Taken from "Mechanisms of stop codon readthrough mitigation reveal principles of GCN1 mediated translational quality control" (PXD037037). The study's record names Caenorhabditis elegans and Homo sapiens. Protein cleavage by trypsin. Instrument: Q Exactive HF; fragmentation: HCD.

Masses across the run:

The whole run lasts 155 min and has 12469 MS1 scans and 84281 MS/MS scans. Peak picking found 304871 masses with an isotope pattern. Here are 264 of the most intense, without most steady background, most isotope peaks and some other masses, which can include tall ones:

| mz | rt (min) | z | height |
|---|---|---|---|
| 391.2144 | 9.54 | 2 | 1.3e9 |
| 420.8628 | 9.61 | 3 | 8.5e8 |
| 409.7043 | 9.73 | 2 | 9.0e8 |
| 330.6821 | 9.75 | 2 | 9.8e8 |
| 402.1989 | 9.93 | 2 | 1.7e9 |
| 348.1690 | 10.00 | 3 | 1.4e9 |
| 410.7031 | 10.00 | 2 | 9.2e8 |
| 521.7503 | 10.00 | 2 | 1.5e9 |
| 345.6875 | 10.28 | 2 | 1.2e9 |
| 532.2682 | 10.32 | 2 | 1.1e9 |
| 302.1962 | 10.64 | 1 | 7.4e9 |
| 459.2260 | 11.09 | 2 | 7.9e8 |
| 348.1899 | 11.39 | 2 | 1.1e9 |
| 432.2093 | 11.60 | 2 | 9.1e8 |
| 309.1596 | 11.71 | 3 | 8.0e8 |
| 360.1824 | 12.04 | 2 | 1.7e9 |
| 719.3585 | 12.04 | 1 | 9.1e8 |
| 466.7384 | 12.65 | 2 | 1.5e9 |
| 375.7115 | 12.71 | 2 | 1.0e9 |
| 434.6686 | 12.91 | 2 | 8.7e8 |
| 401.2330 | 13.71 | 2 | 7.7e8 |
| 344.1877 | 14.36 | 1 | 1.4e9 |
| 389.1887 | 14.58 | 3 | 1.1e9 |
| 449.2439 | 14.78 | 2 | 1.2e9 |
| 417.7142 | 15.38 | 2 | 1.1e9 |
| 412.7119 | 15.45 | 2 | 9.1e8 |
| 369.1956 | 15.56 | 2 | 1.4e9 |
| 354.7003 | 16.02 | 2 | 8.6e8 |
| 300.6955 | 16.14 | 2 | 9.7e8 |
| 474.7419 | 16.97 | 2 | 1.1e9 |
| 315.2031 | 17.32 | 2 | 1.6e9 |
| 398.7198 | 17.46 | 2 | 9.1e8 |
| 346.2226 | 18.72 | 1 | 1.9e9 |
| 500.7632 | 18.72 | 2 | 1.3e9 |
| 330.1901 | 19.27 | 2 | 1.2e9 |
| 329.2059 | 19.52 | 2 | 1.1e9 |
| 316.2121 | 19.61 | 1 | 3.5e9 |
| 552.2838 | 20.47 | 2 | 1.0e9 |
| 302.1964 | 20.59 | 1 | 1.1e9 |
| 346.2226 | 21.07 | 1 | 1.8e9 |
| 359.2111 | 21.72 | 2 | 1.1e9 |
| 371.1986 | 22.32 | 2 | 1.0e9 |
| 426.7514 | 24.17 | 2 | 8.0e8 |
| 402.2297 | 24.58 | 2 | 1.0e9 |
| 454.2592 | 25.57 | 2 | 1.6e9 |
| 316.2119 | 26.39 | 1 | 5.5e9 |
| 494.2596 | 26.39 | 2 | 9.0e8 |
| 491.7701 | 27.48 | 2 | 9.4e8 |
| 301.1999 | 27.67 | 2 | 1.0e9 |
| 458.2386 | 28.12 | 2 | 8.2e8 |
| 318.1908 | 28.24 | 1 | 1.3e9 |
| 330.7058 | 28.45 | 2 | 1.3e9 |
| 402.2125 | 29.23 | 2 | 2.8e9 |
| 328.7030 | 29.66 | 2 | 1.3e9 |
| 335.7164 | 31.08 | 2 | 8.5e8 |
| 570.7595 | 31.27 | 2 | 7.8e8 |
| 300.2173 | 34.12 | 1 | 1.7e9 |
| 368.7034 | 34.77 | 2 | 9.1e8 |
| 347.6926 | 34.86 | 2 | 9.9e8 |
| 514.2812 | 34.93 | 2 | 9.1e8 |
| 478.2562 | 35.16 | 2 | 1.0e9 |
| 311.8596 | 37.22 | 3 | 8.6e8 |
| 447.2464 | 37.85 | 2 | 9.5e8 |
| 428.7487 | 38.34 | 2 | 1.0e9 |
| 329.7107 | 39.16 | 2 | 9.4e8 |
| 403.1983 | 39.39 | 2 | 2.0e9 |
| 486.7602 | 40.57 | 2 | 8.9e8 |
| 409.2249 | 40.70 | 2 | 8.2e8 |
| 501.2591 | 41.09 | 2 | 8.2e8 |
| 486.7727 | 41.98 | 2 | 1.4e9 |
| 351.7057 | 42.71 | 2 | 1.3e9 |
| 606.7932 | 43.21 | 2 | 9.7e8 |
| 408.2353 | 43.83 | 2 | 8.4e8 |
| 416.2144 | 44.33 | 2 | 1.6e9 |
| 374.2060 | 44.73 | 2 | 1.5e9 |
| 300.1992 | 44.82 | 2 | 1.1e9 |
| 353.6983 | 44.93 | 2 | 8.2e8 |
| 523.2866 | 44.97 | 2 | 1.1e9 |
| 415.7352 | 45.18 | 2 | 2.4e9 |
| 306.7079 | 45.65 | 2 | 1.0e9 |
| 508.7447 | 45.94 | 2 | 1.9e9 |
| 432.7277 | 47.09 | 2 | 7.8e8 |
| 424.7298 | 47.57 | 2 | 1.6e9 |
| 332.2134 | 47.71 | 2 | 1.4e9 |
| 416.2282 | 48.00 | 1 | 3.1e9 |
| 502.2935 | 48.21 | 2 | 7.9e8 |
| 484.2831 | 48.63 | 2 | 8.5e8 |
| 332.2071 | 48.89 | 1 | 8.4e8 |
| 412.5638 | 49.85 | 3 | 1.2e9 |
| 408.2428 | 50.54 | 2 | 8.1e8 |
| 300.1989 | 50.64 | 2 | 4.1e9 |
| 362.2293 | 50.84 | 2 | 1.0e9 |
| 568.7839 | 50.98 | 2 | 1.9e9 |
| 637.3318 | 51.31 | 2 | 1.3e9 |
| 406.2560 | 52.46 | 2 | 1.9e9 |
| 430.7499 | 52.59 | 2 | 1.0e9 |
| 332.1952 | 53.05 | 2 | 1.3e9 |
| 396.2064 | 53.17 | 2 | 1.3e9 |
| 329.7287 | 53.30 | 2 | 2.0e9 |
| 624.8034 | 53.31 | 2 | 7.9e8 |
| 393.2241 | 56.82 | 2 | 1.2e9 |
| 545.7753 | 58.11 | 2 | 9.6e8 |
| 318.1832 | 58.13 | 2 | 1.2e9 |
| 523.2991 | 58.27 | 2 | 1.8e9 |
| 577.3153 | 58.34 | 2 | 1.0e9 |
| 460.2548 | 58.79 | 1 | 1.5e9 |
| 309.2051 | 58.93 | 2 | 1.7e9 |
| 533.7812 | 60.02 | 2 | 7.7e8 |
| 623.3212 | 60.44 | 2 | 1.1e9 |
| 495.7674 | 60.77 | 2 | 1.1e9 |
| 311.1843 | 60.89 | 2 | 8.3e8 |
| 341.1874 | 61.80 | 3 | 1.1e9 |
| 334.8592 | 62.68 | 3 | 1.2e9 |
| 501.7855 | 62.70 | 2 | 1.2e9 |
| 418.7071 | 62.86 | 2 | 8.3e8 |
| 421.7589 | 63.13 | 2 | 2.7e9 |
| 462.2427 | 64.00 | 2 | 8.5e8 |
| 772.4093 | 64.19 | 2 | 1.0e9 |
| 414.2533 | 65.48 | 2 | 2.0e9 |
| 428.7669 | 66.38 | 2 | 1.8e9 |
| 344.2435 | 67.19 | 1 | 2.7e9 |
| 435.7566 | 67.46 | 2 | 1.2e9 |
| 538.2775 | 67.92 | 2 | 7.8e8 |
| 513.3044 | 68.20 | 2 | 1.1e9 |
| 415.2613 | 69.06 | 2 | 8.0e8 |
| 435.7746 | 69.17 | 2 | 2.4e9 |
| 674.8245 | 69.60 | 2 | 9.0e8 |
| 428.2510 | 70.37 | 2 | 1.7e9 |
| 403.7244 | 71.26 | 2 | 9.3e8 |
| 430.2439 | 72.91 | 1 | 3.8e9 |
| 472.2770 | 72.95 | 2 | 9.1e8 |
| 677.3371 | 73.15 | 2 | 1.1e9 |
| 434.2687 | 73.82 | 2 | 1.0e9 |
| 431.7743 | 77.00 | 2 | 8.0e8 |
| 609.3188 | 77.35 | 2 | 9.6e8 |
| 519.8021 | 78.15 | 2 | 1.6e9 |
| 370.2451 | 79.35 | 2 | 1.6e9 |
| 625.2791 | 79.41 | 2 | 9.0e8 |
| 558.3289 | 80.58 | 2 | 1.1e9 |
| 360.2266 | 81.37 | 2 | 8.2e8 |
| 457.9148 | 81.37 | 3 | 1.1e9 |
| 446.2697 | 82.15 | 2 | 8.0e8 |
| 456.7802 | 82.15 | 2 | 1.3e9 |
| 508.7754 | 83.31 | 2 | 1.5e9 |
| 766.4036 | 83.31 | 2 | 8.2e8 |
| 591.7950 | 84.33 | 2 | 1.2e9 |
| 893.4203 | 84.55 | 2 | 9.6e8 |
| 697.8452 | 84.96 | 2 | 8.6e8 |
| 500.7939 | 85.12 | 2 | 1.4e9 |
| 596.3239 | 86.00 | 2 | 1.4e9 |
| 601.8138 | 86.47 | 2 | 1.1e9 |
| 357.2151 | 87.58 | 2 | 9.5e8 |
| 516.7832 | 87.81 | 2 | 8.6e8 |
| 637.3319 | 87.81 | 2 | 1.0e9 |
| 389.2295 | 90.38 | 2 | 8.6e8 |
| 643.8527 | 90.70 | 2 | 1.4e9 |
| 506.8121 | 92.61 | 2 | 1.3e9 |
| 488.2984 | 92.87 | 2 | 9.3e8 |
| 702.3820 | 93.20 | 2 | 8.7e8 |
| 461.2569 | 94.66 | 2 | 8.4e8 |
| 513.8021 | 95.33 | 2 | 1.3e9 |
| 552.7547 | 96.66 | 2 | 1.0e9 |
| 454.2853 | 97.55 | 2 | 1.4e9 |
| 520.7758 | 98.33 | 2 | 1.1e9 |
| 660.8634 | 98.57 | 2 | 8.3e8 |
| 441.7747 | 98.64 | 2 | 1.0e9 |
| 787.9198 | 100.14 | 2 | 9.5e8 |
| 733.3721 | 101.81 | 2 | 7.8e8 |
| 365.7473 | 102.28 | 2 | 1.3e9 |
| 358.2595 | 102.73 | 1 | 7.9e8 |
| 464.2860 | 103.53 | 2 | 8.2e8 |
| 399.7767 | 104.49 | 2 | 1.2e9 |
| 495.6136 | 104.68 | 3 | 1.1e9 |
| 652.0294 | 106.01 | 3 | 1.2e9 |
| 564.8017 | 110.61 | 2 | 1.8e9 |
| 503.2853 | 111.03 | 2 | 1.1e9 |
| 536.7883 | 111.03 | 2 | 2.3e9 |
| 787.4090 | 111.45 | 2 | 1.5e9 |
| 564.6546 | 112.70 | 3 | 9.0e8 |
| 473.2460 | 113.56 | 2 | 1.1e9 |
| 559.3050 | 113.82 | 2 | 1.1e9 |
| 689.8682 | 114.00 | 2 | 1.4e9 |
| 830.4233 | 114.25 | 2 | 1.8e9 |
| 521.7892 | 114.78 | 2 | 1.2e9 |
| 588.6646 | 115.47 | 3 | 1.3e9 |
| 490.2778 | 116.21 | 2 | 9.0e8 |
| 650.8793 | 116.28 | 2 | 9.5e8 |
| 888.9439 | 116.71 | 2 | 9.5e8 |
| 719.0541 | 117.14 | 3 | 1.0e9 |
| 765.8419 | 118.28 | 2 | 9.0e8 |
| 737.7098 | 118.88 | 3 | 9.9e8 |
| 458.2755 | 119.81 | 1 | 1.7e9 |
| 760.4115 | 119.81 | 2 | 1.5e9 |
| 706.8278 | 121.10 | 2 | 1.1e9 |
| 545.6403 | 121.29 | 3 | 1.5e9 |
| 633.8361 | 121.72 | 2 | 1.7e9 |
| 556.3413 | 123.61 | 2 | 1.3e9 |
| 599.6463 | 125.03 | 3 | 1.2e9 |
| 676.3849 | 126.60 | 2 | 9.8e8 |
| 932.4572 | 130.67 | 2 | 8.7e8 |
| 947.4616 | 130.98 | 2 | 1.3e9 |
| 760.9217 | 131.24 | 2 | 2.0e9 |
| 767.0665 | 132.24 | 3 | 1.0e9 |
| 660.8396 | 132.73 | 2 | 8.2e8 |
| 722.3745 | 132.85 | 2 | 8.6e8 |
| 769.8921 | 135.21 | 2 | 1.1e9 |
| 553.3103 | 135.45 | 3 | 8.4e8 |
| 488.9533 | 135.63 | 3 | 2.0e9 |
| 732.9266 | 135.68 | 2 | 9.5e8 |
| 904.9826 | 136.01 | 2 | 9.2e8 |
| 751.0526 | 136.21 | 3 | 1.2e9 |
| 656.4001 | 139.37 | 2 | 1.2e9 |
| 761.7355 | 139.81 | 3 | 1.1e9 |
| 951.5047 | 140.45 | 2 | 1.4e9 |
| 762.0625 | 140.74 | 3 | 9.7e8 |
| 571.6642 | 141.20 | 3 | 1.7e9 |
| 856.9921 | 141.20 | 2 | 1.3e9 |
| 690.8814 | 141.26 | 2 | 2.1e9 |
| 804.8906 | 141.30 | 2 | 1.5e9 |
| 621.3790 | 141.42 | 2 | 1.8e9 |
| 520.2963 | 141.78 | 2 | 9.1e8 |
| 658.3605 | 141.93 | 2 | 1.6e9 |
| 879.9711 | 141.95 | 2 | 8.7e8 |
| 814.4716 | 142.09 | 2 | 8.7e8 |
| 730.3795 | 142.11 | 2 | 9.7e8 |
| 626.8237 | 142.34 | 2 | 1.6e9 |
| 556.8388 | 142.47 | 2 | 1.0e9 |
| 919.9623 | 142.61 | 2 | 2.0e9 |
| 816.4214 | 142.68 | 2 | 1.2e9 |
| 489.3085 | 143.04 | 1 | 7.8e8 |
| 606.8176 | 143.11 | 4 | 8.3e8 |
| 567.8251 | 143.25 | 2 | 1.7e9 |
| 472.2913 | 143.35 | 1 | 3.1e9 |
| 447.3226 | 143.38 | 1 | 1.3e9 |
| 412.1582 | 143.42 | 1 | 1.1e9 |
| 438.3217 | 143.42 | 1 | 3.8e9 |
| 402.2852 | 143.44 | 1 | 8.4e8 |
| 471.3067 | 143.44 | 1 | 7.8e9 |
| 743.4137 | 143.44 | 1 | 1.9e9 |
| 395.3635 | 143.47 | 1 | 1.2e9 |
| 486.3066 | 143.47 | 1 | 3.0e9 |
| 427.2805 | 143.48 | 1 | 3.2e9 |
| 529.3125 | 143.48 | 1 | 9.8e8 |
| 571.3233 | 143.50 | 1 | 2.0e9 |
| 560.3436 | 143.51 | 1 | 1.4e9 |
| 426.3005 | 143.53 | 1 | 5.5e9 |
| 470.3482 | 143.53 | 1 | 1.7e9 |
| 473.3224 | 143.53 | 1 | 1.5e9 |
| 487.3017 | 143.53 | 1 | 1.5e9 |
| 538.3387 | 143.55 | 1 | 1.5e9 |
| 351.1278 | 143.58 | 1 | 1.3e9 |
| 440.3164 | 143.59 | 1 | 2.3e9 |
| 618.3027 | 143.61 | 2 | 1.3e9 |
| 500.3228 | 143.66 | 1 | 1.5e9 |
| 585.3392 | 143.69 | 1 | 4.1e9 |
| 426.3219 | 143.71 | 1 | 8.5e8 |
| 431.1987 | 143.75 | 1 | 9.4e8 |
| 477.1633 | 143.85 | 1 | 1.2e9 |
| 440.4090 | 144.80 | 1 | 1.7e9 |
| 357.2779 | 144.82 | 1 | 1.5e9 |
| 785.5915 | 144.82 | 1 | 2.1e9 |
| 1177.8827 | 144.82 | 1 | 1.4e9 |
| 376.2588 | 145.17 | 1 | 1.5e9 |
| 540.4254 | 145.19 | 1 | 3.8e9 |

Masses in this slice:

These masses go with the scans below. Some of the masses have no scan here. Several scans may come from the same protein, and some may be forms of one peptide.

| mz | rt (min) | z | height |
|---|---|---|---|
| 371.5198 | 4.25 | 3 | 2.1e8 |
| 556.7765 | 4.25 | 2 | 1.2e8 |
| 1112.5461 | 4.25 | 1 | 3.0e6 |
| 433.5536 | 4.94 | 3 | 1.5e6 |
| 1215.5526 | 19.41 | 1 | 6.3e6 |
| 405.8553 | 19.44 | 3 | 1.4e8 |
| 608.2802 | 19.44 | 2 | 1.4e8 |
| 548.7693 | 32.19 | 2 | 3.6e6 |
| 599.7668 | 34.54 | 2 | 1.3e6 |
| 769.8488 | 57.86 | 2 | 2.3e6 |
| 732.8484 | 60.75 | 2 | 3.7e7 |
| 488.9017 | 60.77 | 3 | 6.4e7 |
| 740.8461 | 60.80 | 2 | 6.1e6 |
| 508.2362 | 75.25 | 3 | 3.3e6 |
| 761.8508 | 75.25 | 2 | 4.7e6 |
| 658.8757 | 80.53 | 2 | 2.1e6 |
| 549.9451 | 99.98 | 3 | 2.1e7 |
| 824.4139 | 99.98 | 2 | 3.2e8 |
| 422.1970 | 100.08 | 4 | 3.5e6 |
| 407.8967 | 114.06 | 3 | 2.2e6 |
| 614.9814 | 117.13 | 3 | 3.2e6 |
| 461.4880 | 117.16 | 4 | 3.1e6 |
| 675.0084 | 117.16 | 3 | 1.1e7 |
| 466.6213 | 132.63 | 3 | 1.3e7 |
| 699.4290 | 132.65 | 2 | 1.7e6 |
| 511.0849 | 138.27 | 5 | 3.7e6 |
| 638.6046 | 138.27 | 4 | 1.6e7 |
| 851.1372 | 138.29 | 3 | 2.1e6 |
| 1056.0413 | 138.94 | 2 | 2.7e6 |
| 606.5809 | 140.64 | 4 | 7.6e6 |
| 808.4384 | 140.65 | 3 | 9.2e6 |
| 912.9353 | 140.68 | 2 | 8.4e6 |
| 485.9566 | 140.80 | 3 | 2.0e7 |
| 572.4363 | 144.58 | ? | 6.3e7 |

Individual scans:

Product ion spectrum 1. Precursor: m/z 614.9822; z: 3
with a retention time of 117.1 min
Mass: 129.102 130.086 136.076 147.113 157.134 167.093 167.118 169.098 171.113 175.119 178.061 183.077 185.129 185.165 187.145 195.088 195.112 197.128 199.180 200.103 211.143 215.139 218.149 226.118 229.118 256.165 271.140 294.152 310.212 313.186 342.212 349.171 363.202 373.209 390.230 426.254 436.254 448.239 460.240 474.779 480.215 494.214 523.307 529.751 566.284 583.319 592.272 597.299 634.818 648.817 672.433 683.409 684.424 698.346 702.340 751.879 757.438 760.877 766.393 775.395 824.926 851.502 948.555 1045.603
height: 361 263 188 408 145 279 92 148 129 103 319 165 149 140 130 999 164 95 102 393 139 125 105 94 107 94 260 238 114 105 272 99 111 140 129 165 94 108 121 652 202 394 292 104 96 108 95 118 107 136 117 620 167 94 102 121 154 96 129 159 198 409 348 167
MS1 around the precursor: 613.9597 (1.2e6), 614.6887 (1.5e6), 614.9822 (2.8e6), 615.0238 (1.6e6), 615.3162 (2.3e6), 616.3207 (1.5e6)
Putative peptide: GHVIDQVAEVPLVVSDK plus a calcium ion in place of two protons (+37.947 Da), site not determined [fairly confident]
Source protein: Large ribosomal subunit protein uL4 (rpl-4, O02056)
Annotated peaks: 129.10: y1-H2O, 130.09: y1-NH3, 147.11: y1, 167.09: a2, 195.09: b2, 294.15: b3, 310.21: int VPL, 349.17: y3, 448.24: y4, 494.21: b9^2, 592.27: b11^2, 597.30: y11^2, 648.82: b12^2, 698.35: b13^2, 757.44: y7, 766.39: y14-H2O^2, 775.40: y14^2, 824.93: y15^2

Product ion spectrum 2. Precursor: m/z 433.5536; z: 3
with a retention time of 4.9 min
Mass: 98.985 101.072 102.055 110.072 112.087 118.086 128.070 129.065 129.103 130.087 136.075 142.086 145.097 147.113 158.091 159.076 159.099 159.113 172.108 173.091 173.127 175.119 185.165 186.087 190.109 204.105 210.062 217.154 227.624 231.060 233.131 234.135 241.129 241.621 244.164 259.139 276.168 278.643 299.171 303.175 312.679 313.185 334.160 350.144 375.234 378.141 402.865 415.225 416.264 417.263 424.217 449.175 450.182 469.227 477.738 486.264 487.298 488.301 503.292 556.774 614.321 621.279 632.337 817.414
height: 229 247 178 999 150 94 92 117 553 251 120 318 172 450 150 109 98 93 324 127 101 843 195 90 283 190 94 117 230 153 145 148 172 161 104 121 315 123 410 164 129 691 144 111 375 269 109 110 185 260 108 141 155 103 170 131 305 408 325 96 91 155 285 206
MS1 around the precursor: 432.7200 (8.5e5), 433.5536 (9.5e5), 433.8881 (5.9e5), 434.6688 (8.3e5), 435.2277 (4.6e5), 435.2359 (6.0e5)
Putative peptide: K(cm)GTHGQEQVTR [leaning]
Source protein: Large ribosomal subunit protein eL24 (rpl-24, O01868), if the peptide is right
Annotated peaks: 101.07: immonium Q, 102.06: immonium E, 110.07: immonium H, 112.09: immonium R-NH3, 158.09: y1-NH3, 159.11: a1, 173.09: b3^2, 175.12: y1, 241.62: b4^2, 259.14: y2-NH3, 276.17: y2, 334.16: b6^2, 375.23: y3, 469.23: y8-NH3^2, 477.74: y8^2, 486.26: y4-NH3, 503.29: y4, 556.77: y10^2, 614.32: y5-H2O, 632.34: y5, 817.41: y7

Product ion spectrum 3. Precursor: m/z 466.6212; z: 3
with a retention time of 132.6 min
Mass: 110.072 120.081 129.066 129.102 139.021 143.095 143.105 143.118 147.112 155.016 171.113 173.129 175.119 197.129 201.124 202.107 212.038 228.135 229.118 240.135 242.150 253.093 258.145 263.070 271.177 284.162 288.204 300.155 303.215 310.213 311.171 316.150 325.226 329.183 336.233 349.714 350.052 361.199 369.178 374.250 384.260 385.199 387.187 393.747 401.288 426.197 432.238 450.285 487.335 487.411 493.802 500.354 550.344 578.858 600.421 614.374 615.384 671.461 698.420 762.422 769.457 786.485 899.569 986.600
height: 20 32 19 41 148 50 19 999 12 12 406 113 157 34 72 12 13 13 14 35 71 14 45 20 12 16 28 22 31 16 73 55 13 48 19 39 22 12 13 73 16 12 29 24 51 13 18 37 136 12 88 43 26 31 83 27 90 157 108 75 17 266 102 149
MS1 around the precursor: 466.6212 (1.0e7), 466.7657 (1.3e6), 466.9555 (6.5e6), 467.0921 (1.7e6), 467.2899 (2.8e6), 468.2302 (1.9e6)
Putative peptide: AVAGLSLDAILAKR [confident]
Source protein: Large ribosomal subunit protein eL24 (rpl-24, O01868)
Annotated peaks: 129.07: int AG, 143.12: a2, 171.11: b2, 173.13: int LS-CO, 175.12: y1, 201.12: int LS, 228.14: int VAG, 229.12: int LD, 240.14: int GLS-H2O, 242.15: b3, 258.15: int GLS, 300.16: int LDA, 303.22: y2, 316.15: int SLD, 329.18: int AGLS, 336.23: y6^2, 374.25: y3, 387.19: int SLDA, 393.75: y7^2, 450.29: y8^2, 487.34: y4, 493.80: y9^2, 550.34: y10^2, 578.86: y11^2, 600.42: y5, 614.37: y12^2, 671.46: y6, 769.46: y7-NH3, 786.49: y7, 899.57: y8, 986.60: y9

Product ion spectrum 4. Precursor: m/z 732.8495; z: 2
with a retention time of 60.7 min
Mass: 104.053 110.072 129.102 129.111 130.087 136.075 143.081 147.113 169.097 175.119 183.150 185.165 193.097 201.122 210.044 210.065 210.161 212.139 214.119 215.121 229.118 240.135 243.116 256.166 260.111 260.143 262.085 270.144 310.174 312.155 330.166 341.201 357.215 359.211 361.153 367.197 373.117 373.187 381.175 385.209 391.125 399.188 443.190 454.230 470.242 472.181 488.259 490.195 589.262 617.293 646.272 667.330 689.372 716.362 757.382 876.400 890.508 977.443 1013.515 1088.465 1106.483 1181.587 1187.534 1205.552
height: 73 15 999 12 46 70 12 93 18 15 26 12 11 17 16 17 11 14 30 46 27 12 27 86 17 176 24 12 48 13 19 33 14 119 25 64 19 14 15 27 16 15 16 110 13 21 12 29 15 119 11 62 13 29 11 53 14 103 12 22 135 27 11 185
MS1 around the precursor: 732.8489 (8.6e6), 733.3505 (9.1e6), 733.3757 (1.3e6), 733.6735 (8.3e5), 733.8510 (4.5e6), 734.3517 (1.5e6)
Putative peptide: MKVETC(cam)VYSGYK [confident]
Source protein: Large ribosomal subunit protein eL24 (rpl-24, O01868)
Annotated peaks: 104.05: immonium M, 129.10: y1-H2O, 130.09: y1-NH3, 136.08: immonium Y, 147.11: y1, 201.12: int VE-CO, 229.12: int VE, 243.12: b2-NH3, 260.14: b2, 262.09: int TC(cam), 310.17: y2, 312.16: int VET-H2O, 330.17: int VET, 341.20: b3-H2O, 357.22: int KVE, 359.21: b3, 361.15: int TC(cam)V, 367.20: y3, 454.23: y4, 470.24: b4-H2O, 490.20: int VETC(cam), 617.29: y5, 667.33: y11^2, 716.36: y6, 876.40: y7, 977.44: y8, 1088.47: y9-H2O, 1106.48: y9, 1187.53: y10-H2O, 1205.55: y10

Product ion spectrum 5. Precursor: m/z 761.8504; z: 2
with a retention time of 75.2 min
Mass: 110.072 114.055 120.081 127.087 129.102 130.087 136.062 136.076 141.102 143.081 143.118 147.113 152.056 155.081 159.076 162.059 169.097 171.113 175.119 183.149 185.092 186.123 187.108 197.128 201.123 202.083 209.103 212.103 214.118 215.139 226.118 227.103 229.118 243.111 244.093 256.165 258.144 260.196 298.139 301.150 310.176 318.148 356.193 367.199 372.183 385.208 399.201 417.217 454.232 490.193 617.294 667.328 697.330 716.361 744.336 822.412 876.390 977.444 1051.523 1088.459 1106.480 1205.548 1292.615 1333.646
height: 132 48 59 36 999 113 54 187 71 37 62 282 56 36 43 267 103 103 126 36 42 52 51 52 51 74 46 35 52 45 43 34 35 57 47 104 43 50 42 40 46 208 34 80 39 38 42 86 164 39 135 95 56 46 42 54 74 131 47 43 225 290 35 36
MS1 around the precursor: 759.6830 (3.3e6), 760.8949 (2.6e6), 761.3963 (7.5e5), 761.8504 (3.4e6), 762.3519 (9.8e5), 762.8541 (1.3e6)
Relative to scan 4, this peptide measures about 58.00 Da heavier. Shared peaks include that scan's y4, y5, y6, y7, y8, y9, y10 and y11^2. Moved by the same mass: that scan's b2 to 318.15, b3 to 417.22.
Putative peptide: (ac)-M(ox)KVETC(cam)VYSGYK [confident]
Source protein: Large ribosomal subunit protein eL24 (rpl-24, O01868)
Annotated peaks: 129.10: y1-H2O, 130.09: y1-NH3, 136.08: immonium Y, 147.11: y1, 162.06: a1, 201.12: int VE-CO, 229.12: int VE, 310.18: y2, 318.15: b2, 367.20: y3, 399.20: b3-H2O, 417.22: b3, 454.23: y4, 490.19: int VETC(cam), 617.29: y5, 667.33: y11^2, 716.36: y6, 876.39: y7, 977.44: y8, 1088.46: y9-H2O, 1106.48: y9, 1205.55: y10, 1333.65: y11

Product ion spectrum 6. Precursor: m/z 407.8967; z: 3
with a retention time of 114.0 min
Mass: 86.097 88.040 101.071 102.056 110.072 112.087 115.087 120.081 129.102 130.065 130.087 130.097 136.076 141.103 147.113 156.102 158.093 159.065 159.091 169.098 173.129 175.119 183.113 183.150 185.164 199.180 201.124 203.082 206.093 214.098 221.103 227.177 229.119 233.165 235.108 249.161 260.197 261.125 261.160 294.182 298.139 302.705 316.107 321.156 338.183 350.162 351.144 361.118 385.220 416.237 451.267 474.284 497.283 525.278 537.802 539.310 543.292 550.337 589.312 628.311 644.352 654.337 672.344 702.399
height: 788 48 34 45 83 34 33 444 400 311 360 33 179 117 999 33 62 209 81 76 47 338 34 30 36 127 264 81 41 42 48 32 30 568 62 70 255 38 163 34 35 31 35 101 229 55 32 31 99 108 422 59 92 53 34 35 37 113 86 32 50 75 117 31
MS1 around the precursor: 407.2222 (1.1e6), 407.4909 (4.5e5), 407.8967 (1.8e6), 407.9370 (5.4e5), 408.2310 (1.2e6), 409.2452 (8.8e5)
Putative peptide: DIRWTVLYR [confident]
Source protein: Large ribosomal subunit protein eL24 (rpl-24, O01868)
Annotated peaks: 86.10: immonium L/I, 88.04: a1, 112.09: immonium R-NH3, 136.08: immonium Y, 158.09: y1-NH3, 159.09: immonium W, 175.12: y1, 201.12: a2, 229.12: b2, 321.16: y2-NH3, 338.18: y2, 385.22: b3, 451.27: y3, 497.28: y7^2, 550.34: y4, 644.35: a5, 654.34: b5-H2O, 672.34: b5

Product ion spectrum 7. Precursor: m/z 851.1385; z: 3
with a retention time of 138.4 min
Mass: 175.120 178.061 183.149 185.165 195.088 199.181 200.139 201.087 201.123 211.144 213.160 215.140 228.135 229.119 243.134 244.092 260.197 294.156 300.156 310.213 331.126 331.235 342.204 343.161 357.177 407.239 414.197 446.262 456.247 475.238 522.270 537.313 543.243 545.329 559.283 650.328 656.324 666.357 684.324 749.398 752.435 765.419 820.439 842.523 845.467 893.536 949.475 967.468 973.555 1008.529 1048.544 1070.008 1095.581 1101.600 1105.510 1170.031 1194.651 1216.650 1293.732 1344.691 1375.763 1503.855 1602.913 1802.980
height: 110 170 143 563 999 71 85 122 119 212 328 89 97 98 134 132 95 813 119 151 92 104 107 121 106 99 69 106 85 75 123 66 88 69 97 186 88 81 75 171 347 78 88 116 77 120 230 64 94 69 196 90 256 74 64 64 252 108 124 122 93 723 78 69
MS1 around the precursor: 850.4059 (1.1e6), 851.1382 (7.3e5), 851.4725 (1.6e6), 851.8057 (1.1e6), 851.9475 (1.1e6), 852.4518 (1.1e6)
Putative peptide: GHVIDQVAEVPLVVSDKVESFRK [confident]
Source protein: Large ribosomal subunit protein uL4 (rpl-4, O02056)
Annotated peaks: 183.15: int PL-CO, 185.17: int VI-CO, 195.09: b2, 200.14: int QV-CO, 201.09: int AE, 201.12: int ID-CO, 211.14: int PL, 213.16: int VI, 228.14: int QV, 229.12: int ID, 244.09: int DQ, 294.16: b3, 300.16: int VAE, 310.21: int VPL, 343.16: int DQV, 357.18: int IDQ, 407.24: b4, 414.20: int DQVA, 456.25: int VIDQ, 475.24: b9^2, 522.27: b5, 537.31: y4, 650.33: b6, 666.36: y5, 749.40: b7, 752.44: y13^2, 765.42: y6, 820.44: b8, 845.47: precursor-NH3^3, 893.54: y7, 949.48: b9, 1008.53: y8, 1048.54: b10, 1095.58: y9, 1194.65: y10, 1293.73: y11, 1503.86: y13, 1602.91: y14, 1802.98: y16

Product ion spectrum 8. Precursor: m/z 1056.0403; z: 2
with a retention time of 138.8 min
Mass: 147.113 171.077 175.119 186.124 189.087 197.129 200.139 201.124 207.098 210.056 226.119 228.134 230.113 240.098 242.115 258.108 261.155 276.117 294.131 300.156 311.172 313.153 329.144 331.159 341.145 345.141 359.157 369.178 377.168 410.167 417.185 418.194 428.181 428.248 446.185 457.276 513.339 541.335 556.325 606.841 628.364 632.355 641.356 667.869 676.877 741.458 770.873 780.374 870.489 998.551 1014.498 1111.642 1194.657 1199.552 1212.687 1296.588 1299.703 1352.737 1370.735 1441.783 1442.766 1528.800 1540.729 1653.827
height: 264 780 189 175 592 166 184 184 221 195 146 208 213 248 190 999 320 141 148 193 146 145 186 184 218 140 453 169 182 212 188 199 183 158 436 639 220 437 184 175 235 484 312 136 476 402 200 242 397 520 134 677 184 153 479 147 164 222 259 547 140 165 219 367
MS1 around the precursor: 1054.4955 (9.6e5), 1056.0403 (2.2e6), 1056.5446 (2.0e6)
Putative peptide: KLDALSIEQLTSAASTSTSST [confident]
Source protein: GTP-binding protein cgp-1 (cgp-1, Q18905)
Annotated peaks: 189.09: y2-H2O, 201.12: int LS, 207.10: y2, 230.11: int SAA, 240.10: int EQ-H2O, 258.11: int EQ, 276.12: y3-H2O, 294.13: y3, 300.16: int LDA, 331.16: int TSAA, 377.17: y4-H2O, 428.25: b4, 513.34: a5, 541.34: b5, 556.33: b10^2, 606.84: b11^2, 628.36: b6, 641.36: b12-H2O^2, 676.88: b13-H2O^2, 741.46: b7, 870.49: b8, 998.55: b9, 1111.64: b10, 1194.66: b11-H2O, 1212.69: b11, 1299.70: b12, 1352.74: b13-H2O, 1370.74: b13, 1441.78: b14, 1528.80: b15

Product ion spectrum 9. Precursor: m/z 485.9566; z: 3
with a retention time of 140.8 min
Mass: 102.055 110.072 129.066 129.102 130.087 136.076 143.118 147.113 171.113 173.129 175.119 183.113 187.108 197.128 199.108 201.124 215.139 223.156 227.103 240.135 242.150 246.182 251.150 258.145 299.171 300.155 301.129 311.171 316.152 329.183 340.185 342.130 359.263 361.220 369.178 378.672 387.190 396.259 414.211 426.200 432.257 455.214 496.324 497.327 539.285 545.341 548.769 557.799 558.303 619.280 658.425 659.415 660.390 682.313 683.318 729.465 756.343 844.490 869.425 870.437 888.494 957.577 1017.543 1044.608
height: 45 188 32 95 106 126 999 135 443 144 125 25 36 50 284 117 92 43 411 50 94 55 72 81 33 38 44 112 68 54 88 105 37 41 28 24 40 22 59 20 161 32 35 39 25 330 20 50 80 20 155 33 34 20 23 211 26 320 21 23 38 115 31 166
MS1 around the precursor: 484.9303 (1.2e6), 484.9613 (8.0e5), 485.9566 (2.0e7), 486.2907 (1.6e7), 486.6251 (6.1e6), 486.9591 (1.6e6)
Relative to scan 3, the neutral mass is about 58.01 Da heavier. Shared peaks include that scan's b2, b3 and y1. Moved by the same mass: scan 3's y2 to 361.22, y3 to 432.26, y4 to 545.34, y5 to 658.43, y6 to 729.47.
Putative peptide: AVAGLSLDAILAK(cm)R [leaning]
Source protein: Large ribosomal subunit protein eL24 (rpl-24, O01868), if the peptide is right
Annotated peaks: 129.07: int AG, 143.12: a2, 171.11: b2, 173.13: int LS-CO, 175.12: y1, 183.11: int LS-H2O, 201.12: int LS, 242.15: b3, 258.15: int AK(cm), 299.17: b4, 300.16: int LDA, 316.15: int SLD, 329.18: int AGLS, 361.22: y2, 387.19: int SLDA, 432.26: y3, 545.34: y4, 658.43: y5, 729.47: y6, 844.49: y7, 957.58: y8, 1044.61: y9

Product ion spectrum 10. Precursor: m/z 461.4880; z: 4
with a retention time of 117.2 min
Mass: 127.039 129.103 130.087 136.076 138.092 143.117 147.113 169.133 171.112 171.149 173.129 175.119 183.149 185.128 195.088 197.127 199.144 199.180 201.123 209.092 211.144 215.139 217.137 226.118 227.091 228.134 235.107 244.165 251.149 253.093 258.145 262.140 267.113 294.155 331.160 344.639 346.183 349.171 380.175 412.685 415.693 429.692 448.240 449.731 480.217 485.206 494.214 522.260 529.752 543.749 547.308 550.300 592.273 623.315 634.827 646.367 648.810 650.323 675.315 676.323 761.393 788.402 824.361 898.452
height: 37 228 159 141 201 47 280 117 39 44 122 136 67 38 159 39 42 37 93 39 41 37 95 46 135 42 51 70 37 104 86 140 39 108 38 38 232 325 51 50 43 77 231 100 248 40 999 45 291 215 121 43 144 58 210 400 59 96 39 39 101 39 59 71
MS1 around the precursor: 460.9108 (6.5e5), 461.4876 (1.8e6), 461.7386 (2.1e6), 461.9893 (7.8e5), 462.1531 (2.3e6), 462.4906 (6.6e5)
Same neutral mass as scan 1, at another charge and at about the same time. Recurring here: scan 1's b2, b3, b9^2, b11^2, b12^2, y1, y3 and y4.
Putative peptide: GHVIDQVAEVPLVVSDK with a calcium ion in place of two protons (+37.947 Da); the site is not settled [fairly confident]
Source protein: Large ribosomal subunit protein uL4 (rpl-4, O02056)
Annotated peaks: 129.10: y1-H2O, 130.09: y1-NH3, 143.12: int VA-CO, 147.11: y1, 169.13: int VP-CO, 171.11: int VA, 171.15: int VV-CO, 183.15: int PL-CO, 195.09: b2, 197.13: int VP, 199.14: int VV, 211.14: int PL, 228.13: int QV, 262.14: y2, 294.16: b3, 331.16: y3-H2O, 349.17: y3, 448.24: y4, 485.21: b9-H2O^2, 494.21: b9^2, 522.26: b5, 543.75: b10^2, 547.31: y5, 592.27: b11^2, 648.81: b12^2, 650.32: b6

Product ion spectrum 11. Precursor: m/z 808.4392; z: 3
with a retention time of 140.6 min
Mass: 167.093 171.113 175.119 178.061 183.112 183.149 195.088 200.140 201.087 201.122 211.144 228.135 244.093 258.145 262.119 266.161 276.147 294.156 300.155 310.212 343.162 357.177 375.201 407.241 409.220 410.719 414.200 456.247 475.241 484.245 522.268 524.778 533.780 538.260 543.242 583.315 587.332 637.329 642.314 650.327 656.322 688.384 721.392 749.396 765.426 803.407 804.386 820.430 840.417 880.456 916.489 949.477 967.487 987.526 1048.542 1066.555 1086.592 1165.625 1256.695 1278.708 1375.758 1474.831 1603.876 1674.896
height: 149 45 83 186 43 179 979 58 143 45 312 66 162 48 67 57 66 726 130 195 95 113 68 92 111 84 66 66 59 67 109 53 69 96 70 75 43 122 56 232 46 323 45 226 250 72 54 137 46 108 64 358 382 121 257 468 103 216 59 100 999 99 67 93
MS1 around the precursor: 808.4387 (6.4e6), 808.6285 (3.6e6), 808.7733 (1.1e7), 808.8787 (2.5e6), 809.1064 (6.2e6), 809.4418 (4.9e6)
Compared with scan 7, the neutral mass is about 128.10 Da lighter. Recurring here: that scan's b4, b5, b6, b7, b8, b9, b9^2 and b10. Shifted by that mass: scan 7's y4 to 409.22 (y3 here), y5 to 538.26 (y4 here), y6 to 637.33 (y5 here), y7 to 765.43 (y6 here), y9 to 967.49 (y8 here).
Putative peptide: GHVIDQVAEVPLVVSDKVESFR [confident]
Source protein: Large ribosomal subunit protein uL4 (rpl-4, O02056)
Annotated peaks: 167.09: a2, 171.11: int VA, 175.12: y1, 183.15: int PL-CO, 195.09: b2, 200.14: int QV-CO, 201.09: int AE, 211.14: int PL, 228.14: int QV, 244.09: int DQ, 266.16: a3, 276.15: b3-H2O, 294.16: b3, 300.16: int VAE, 310.21: int VPL, 343.16: int DQV, 357.18: int IDQ, 375.20: b7^2, 407.24: b4, 409.22: y3, 410.72: b8^2, 414.20: int DQVA, 456.25: int VIDQ, 475.24: b9^2, 484.25: y8^2, 522.27: b5, 524.78: b10^2, 533.78: y9^2, 538.26: y4, 583.32: y10^2, 637.33: y5, 650.33: b6, 688.38: y12^2, 749.40: b7, 765.43: y6, 803.41: b8-NH3, 820.43: b8, 880.46: y7, 949.48: b9, 967.49: y8, 1048.54: b10, 1066.56: y9, 1165.63: y10, 1278.71: y11, 1375.76: y12, 1474.83: y13, 1603.88: y14, 1674.90: y15

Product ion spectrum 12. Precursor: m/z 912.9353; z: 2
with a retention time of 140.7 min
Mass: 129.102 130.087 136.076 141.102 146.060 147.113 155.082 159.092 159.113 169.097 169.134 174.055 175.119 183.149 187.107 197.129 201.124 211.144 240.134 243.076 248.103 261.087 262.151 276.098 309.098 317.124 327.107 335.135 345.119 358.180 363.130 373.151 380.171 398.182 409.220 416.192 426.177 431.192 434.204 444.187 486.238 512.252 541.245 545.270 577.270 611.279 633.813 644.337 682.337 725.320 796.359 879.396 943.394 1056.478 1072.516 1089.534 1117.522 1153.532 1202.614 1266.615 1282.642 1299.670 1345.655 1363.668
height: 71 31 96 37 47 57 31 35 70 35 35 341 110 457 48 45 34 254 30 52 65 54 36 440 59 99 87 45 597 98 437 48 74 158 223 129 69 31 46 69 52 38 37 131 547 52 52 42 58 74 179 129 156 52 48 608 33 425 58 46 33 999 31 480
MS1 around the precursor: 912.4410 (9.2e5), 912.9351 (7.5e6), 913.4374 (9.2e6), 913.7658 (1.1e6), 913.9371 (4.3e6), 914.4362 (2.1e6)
Putative peptide: GW(diox)SVPLPIM(ox)ANSDFSR [fairly confident]
Source protein: Large ribosomal subunit protein uL4 (rpl-4, O02056)
Annotated peaks: 159.09: immonium W, 159.11: int SV-CO, 169.10: int SV-H2O, 169.13: int VP-CO, 175.12: y1, 183.15: int PL-CO, 187.11: int SV, 197.13: int VP, 211.14: int PL, 248.10: a2, 262.15: y2, 276.10: b2, 335.14: a3, 345.12: b3-H2O, 358.18: int PIM(ox), 363.13: b3, 409.22: y3, 444.19: b4-H2O, 541.25: b5-H2O, 545.27: y10-CH4SO^2, 577.27: y10^2, 611.28: y5, 633.81: y11^2, 682.34: y12^2, 725.32: y6, 796.36: y7, 879.40: y8-CH4SO, 943.39: y8, 1056.48: y9, 1089.53: y10-CH4SO, 1153.53: y10, 1202.61: y11-CH4SO, 1266.62: y11, 1299.67: y12-CH4SO, 1345.66: y12-H2O, 1363.67: y12

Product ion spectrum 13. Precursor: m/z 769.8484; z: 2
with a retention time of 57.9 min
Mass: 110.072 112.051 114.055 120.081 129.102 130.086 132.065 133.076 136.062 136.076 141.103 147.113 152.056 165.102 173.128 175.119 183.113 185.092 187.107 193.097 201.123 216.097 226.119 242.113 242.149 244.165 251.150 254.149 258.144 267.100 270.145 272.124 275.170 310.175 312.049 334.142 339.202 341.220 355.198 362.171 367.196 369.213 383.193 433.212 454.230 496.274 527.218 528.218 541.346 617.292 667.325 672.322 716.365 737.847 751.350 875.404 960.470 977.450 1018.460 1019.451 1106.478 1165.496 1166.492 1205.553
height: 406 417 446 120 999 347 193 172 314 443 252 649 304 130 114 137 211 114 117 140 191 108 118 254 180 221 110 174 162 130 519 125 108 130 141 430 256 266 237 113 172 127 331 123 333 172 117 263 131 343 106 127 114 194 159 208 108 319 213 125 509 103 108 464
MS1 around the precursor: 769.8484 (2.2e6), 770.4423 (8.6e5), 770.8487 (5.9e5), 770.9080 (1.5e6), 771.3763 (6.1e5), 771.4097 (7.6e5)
Relative to scan 5, the neutral mass is about 16.00 Da heavier. Shared peaks include that scan's y2, y3, y4, y5, y6, y8, y9 and y10. Shifted by that mass: that scan's b2 to 334.14, b3 to 433.21.
Putative peptide: M(ox)K(cm)VETC(cam)VYSGYK [leaning]
Source protein: Large ribosomal subunit protein eL24 (rpl-24, O01868), if the peptide is right
Annotated peaks: 129.10: y1-H2O, 130.09: y1-NH3, 136.08: immonium Y, 147.11: y1, 270.15: b2-CH4SO, 310.18: y2, 334.14: b2, 367.20: y3, 369.21: b3-CH4SO, 433.21: b3, 454.23: y4, 617.29: y5, 716.37: y6, 737.85: precursor-CH4SO^2, 977.45: y8, 1106.48: y9, 1205.55: y10

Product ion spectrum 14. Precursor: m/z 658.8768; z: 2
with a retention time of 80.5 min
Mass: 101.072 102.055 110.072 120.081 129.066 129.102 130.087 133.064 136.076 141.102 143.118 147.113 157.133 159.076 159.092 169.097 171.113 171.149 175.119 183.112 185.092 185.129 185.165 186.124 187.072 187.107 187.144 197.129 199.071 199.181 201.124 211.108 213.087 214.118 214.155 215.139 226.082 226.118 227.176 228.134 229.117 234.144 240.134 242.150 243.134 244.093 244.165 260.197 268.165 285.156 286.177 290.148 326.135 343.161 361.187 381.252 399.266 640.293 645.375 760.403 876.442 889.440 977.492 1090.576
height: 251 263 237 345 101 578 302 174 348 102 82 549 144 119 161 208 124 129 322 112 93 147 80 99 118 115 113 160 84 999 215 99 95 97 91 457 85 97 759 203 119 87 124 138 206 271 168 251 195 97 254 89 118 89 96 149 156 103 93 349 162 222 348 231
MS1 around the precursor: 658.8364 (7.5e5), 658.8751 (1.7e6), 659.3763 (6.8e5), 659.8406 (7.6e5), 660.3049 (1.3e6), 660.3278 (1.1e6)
Putative peptide: ILITDANSQTLK [fairly confident]
Source protein: CDK5RAP1-like protein (F25B5.5, Q09316)
Annotated peaks: 101.07: immonium Q, 129.10: y1-H2O, 130.09: y1-NH3, 147.11: y1, 199.18: a2, 227.18: b2, 260.20: y2, 876.44: y8, 977.49: y9, 1090.58: y10

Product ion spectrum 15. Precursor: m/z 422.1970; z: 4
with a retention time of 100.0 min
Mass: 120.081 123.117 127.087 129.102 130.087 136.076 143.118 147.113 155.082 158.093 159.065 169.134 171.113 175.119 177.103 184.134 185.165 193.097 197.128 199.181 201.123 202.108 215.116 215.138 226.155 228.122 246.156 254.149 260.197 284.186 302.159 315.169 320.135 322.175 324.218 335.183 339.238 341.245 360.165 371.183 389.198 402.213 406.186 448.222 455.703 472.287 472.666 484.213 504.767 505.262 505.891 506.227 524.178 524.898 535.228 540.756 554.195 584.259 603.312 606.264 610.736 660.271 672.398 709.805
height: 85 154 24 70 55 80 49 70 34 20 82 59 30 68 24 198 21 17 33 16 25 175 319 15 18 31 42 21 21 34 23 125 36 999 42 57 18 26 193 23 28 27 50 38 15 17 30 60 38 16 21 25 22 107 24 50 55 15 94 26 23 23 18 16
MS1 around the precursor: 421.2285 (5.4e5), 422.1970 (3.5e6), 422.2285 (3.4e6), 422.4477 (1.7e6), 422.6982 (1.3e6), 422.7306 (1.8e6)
Putative peptide: LGPVVIYGQDAEC(cam)AR with a calcium ion in place of two protons (+37.947 Da) (unlocalised) [tentative]
Source protein: Large ribosomal subunit protein uL4 (rpl-4, O02056), if the peptide is right
Annotated peaks: 136.08: immonium Y, 143.12: a2, 158.09: y1-NH3, 171.11: b2, 175.12: y1, 246.16: y2, 406.19: y3, 472.67: y8^2, 535.23: y4, 554.20: y9^2, 606.26: y5, 610.74: y10^2, 660.27: y11^2, 709.81: y12^2

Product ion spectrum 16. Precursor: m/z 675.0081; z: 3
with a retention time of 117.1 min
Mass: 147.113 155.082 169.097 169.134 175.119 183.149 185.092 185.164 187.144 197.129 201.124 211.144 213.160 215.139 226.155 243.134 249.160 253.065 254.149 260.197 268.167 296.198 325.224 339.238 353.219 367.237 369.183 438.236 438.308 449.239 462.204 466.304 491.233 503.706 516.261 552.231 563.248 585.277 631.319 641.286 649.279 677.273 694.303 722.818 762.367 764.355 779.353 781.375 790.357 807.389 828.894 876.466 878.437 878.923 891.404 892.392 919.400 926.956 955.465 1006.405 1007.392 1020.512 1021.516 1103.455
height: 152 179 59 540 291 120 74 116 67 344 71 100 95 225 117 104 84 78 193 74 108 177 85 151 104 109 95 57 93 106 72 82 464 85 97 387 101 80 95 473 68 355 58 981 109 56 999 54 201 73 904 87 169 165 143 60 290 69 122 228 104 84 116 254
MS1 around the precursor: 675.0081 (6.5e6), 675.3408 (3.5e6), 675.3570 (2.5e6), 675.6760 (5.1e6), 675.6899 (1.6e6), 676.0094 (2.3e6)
Putative peptide: no peptide assigned

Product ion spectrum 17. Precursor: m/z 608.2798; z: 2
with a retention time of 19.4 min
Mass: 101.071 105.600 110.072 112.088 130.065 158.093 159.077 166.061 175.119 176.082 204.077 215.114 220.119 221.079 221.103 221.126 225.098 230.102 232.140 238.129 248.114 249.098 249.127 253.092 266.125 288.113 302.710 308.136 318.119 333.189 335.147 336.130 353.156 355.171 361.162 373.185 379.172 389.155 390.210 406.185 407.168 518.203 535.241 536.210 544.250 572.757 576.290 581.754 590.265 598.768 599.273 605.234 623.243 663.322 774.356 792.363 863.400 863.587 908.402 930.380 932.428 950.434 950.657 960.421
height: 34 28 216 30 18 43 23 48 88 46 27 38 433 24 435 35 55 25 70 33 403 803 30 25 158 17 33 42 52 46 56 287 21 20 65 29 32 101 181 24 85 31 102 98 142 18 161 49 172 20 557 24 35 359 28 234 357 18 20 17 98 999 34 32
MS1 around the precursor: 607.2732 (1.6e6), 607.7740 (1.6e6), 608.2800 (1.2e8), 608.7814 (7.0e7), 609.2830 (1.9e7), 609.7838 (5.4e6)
Putative peptide: QHSAESWGTGR [confident]
Source protein: Large ribosomal subunit protein uL4 (rpl-4, O02056)
Annotated peaks: 101.07: a1, 110.07: immonium H, 112.09: immonium R-NH3, 158.09: y1-NH3, 159.08: int SA, 175.12: y1, 215.11: y2-NH3, 225.10: int HS, 232.14: y2, 238.13: a2, 248.11: b2-H2O, 249.10: b2-NH3, 266.13: b2, 333.19: y3, 335.15: b3-H2O, 336.13: b3-NH3, 353.16: b3, 373.19: y4-NH3, 390.21: y4, 406.19: b4-H2O, 407.17: b4-NH3, 535.24: y10-H2O^2, 536.21: b5-NH3, 544.25: y10^2, 576.29: y5, 599.27: precursor-H2O^2, 623.24: b6-NH3, 663.32: y6, 774.36: y7-H2O, 792.36: y7, 863.40: y8, 932.43: y9-H2O, 950.43: y9

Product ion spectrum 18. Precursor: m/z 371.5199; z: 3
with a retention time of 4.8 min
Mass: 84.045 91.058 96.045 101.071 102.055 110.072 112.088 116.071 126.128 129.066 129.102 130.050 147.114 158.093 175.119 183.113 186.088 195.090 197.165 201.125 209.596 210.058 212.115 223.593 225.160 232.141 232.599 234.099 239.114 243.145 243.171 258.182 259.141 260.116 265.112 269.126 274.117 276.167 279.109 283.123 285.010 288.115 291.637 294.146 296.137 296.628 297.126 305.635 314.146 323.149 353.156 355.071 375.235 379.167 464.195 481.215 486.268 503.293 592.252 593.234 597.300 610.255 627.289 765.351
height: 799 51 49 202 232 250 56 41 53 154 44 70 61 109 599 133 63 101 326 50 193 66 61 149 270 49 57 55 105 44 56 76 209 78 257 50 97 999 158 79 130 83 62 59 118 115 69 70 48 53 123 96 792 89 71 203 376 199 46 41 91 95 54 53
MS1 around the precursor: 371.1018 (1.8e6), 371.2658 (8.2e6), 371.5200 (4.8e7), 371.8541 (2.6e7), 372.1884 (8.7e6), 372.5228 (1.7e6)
Putative peptide: GTHGQEQVTR [confident]
Source protein: Large ribosomal subunit protein eL24 (rpl-24, O01868)
Annotated peaks: 84.05: immonium E-H2O, 101.07: immonium Q, 102.06: immonium E, 110.07: immonium H, 112.09: immonium R-NH3, 158.09: y1-NH3, 175.12: y1, 183.11: int VT-H2O, 186.09: int GQ, 195.09: int HG, 201.13: int VT, 232.60: b5-NH3^2, 239.11: int TH, 243.15: y4-H2O^2, 259.14: y2-NH3, 276.17: y2, 296.14: b3, 296.63: b6-H2O^2, 305.64: b6^2, 323.15: int HGQ, 353.16: b4, 375.24: y3, 481.22: b5, 486.27: y4-NH3, 503.29: y4, 592.25: b6-H2O, 593.23: b6-NH3, 610.26: b6

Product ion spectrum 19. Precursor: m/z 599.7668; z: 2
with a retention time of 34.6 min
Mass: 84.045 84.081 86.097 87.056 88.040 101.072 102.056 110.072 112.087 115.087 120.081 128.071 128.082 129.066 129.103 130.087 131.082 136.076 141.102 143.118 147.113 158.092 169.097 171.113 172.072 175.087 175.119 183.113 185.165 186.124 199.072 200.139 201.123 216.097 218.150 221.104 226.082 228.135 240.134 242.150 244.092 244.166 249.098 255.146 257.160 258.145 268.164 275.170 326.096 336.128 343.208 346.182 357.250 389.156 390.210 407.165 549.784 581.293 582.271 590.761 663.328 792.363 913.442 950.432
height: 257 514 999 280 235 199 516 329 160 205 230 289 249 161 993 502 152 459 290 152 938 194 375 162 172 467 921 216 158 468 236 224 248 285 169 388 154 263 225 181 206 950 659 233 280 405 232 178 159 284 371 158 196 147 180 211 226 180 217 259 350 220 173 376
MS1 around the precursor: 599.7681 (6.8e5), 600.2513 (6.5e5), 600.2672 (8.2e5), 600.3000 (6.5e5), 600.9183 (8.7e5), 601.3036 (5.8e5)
Relative to scan 17, the neutral mass is about 17.03 Da lighter. The peaks in common include that scan's y1, y4, y6, y7 and y9. Shifted by that mass: that scan's b2 to 249.10, b3 to 336.13.
Putative peptide: (pyro)-QHSAESWGTGR [confident]
Source protein: Large ribosomal subunit protein uL4 (rpl-4, O02056)
Annotated peaks: 84.05: a1, 101.07: immonium Q, 102.06: immonium E, 110.07: immonium H, 112.09: immonium R-NH3, 158.09: y1-NH3, 175.12: y1, 216.10: int GTG, 221.10: a2, 249.10: b2, 336.13: b3, 389.16: b4-H2O, 390.21: y4, 407.17: b4, 590.76: precursor-H2O^2, 663.33: y6, 792.36: y7, 950.43: y9

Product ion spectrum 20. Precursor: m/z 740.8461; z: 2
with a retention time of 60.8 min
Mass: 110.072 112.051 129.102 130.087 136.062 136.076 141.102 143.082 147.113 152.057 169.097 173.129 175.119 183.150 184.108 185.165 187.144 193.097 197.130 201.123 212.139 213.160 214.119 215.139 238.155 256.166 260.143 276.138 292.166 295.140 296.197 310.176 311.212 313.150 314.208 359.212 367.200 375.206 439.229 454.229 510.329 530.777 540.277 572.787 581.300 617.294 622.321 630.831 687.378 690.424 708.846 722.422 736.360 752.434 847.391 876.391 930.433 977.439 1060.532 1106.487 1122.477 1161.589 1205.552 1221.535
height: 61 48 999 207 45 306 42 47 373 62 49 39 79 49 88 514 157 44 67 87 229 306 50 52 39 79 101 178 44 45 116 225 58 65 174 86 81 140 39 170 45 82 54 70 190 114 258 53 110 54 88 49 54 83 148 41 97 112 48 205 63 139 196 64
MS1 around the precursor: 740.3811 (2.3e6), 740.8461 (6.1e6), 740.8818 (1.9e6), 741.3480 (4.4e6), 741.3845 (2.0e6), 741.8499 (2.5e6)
Against scan 4, the neutral mass is about 15.99 Da heavier. Recurring here: scan 4's y2, y3, y4, y5, y7, y8, y9 and y10. Moved by the same mass: that scan's b2 to 276.14, b3 to 375.21.
Putative peptide: M(ox)KVETC(cam)VYSGYK [confident]
Source protein: Large ribosomal subunit protein eL24 (rpl-24, O01868)
Annotated peaks: 129.10: y1-H2O, 130.09: y1-NH3, 136.08: immonium Y, 147.11: y1, 212.14: b2-CH4SO, 276.14: b2, 292.17: y2-H2O, 310.18: y2, 367.20: y3, 375.21: b3, 454.23: y4, 617.29: y5, 708.85: precursor-CH4SO^2, 876.39: y7, 977.44: y8, 1106.49: y9, 1205.55: y10

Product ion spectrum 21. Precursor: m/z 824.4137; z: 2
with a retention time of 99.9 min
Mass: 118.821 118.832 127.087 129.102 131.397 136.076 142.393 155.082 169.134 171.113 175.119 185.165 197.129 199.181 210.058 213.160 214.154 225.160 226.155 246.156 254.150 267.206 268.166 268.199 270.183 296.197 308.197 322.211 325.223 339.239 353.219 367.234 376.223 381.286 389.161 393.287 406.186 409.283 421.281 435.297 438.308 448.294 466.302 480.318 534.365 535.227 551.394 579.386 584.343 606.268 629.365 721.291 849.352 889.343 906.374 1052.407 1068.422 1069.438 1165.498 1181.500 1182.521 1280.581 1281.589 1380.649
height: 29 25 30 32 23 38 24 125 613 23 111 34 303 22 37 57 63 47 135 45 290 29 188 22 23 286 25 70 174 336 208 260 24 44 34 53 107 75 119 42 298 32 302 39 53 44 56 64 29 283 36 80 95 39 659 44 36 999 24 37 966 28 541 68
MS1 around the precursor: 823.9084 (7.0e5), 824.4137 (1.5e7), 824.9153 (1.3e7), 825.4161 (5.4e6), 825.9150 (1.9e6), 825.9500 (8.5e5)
Putative peptide: LGPVVIYGQDAEC(cam)AR [confident]
Source protein: Large ribosomal subunit protein uL4 (rpl-4, O02056)
Annotated peaks: 127.09: int GP-CO, 136.08: immonium Y, 155.08: int GP, 169.13: int PV-CO, 171.11: b2, 175.12: y1, 185.17: int VI-CO, 197.13: int PV, 213.16: int VI, 246.16: y2, 254.15: int GPV, 268.17: b3, 296.20: int PVV, 339.24: a4, 353.22: int GPVV, 367.23: b4, 376.22: int VIY, 389.16: y3-NH3, 406.19: y3, 409.28: int PVVI, 438.31: a5, 448.29: b5-H2O, 466.30: b5, 535.23: y4, 551.39: a6, 579.39: b6, 606.27: y5, 629.37: int PVVIYG, 721.29: y6, 849.35: y7, 889.34: y8-NH3, 906.37: y8, 1052.41: y9-NH3, 1069.44: y9, 1165.50: y10-NH3, 1182.52: y10, 1281.59: y11, 1380.65: y12

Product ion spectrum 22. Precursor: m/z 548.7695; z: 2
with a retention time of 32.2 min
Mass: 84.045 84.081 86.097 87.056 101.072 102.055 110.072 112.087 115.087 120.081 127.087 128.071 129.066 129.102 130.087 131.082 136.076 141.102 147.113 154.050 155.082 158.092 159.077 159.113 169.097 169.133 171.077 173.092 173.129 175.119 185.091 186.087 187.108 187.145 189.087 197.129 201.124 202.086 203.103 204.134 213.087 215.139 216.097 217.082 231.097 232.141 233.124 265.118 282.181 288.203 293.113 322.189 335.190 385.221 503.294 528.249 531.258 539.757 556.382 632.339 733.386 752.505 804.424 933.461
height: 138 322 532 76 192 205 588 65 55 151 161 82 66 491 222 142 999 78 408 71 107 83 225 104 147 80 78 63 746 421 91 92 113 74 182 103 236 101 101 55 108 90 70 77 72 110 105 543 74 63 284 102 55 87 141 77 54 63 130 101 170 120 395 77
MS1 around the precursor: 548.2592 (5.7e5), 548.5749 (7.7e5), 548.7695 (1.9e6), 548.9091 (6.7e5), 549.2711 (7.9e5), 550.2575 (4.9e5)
Putative peptide: YEATQ(deam)SQIR [confident]
Source protein: Large ribosomal subunit protein uL4 (rpl-4, O02056)
Annotated peaks: 84.05: immonium E-H2O, 86.10: immonium L/I, 101.07: immonium Q, 102.06: immonium E, 112.09: immonium R-NH3, 136.08: immonium Y, 158.09: y1-NH3, 175.12: y1, 265.12: a2, 288.20: y2, 293.11: b2, 503.29: y4, 539.76: precursor-H2O^2, 632.34: y5, 733.39: y6, 804.42: y7, 933.46: y8

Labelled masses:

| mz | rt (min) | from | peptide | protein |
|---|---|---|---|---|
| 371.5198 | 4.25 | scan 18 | GTHGQEQVTR | rpl-24 |
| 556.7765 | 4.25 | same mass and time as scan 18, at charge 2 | GTHGQEQVTR | rpl-24 |
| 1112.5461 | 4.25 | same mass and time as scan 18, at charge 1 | GTHGQEQVTR | rpl-24 |
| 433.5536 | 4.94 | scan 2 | K(cm)GTHGQEQVTR (uncertain) | rpl-24, if the peptide is right |
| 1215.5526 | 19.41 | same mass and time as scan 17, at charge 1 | QHSAESWGTGR | rpl-4 |
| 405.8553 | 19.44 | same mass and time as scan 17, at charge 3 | QHSAESWGTGR | rpl-4 |
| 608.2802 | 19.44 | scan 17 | QHSAESWGTGR | rpl-4 |
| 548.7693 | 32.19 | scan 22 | YEATQ(deam)SQIR | rpl-4 |
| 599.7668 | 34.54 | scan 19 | (pyro)-QHSAESWGTGR | rpl-4 |
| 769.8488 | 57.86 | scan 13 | M(ox)K(cm)VETC(cam)VYSGYK (uncertain) | rpl-24, if the peptide is right |
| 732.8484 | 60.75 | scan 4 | MKVETC(cam)VYSGYK | rpl-24 |
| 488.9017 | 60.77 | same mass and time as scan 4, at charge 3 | MKVETC(cam)VYSGYK | rpl-24 |
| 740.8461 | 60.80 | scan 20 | M(ox)KVETC(cam)VYSGYK | rpl-24 |
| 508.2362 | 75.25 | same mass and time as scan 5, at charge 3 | (ac)-M(ox)KVETC(cam)VYSGYK | rpl-24 |
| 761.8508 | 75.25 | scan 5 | (ac)-M(ox)KVETC(cam)VYSGYK | rpl-24 |
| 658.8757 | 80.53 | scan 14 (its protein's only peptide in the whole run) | ILITDANSQTLK | F25B5.5 (rests on one peptide) |
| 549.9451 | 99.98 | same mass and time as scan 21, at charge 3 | LGPVVIYGQDAEC(cam)AR | rpl-4 |
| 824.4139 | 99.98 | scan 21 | LGPVVIYGQDAEC(cam)AR | rpl-4 |
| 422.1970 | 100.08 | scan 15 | LGPVVIYGQDAEC(cam)AR, carrying a calcium ion in place of two protons (+37.947 Da) at an undetermined site (only a guess) | rpl-4, if the peptide is right |
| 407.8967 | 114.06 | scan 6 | DIRWTVLYR | rpl-24 |
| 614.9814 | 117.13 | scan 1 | GHVIDQVAEVPLVVSDK and a calcium ion in place of two protons (+37.947 Da), position not fixed by the fragments | rpl-4 |
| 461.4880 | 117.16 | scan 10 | GHVIDQVAEVPLVVSDK + a calcium ion in place of two protons (+37.947 Da) (site open) | rpl-4 |
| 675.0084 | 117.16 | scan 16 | unlabelled | - |
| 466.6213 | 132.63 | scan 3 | AVAGLSLDAILAKR | rpl-24 |
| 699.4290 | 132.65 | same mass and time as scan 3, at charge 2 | AVAGLSLDAILAKR | rpl-24 |
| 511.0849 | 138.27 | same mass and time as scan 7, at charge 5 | GHVIDQVAEVPLVVSDKVESFRK | rpl-4 |
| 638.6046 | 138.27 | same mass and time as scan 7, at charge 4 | GHVIDQVAEVPLVVSDKVESFRK | rpl-4 |
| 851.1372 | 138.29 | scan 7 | GHVIDQVAEVPLVVSDKVESFRK | rpl-4 |
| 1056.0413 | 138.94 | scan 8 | KLDALSIEQLTSAASTSTSST | cgp-1 |
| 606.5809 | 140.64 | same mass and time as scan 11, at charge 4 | GHVIDQVAEVPLVVSDKVESFR | rpl-4 |
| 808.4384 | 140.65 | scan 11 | GHVIDQVAEVPLVVSDKVESFR | rpl-4 |
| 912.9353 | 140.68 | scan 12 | GW(diox)SVPLPIM(ox)ANSDFSR | rpl-4 |
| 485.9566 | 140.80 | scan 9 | AVAGLSLDAILAK(cm)R (uncertain) | rpl-24, if the peptide is right |
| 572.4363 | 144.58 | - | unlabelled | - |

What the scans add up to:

- Scans 1, 7, 10, 11, 12, 17, 19, 21 and 22: 7 peptides of Large ribosomal subunit protein uL4 (rpl-4, O02056). These scans cover residues 14-22, 60-70, 140-162, 204-218 and 276-291 of its 345 residues. Scan 15 may belong here too.
- Scans 3, 4, 5, 6, 18 and 20: 4 peptides of Large ribosomal subunit protein eL24 (rpl-24, O01868). These scans cover residues 1-12, 48-56, 62-71 and 84-97 of its 159 residues. Scans 2, 9 and 13 may belong here too.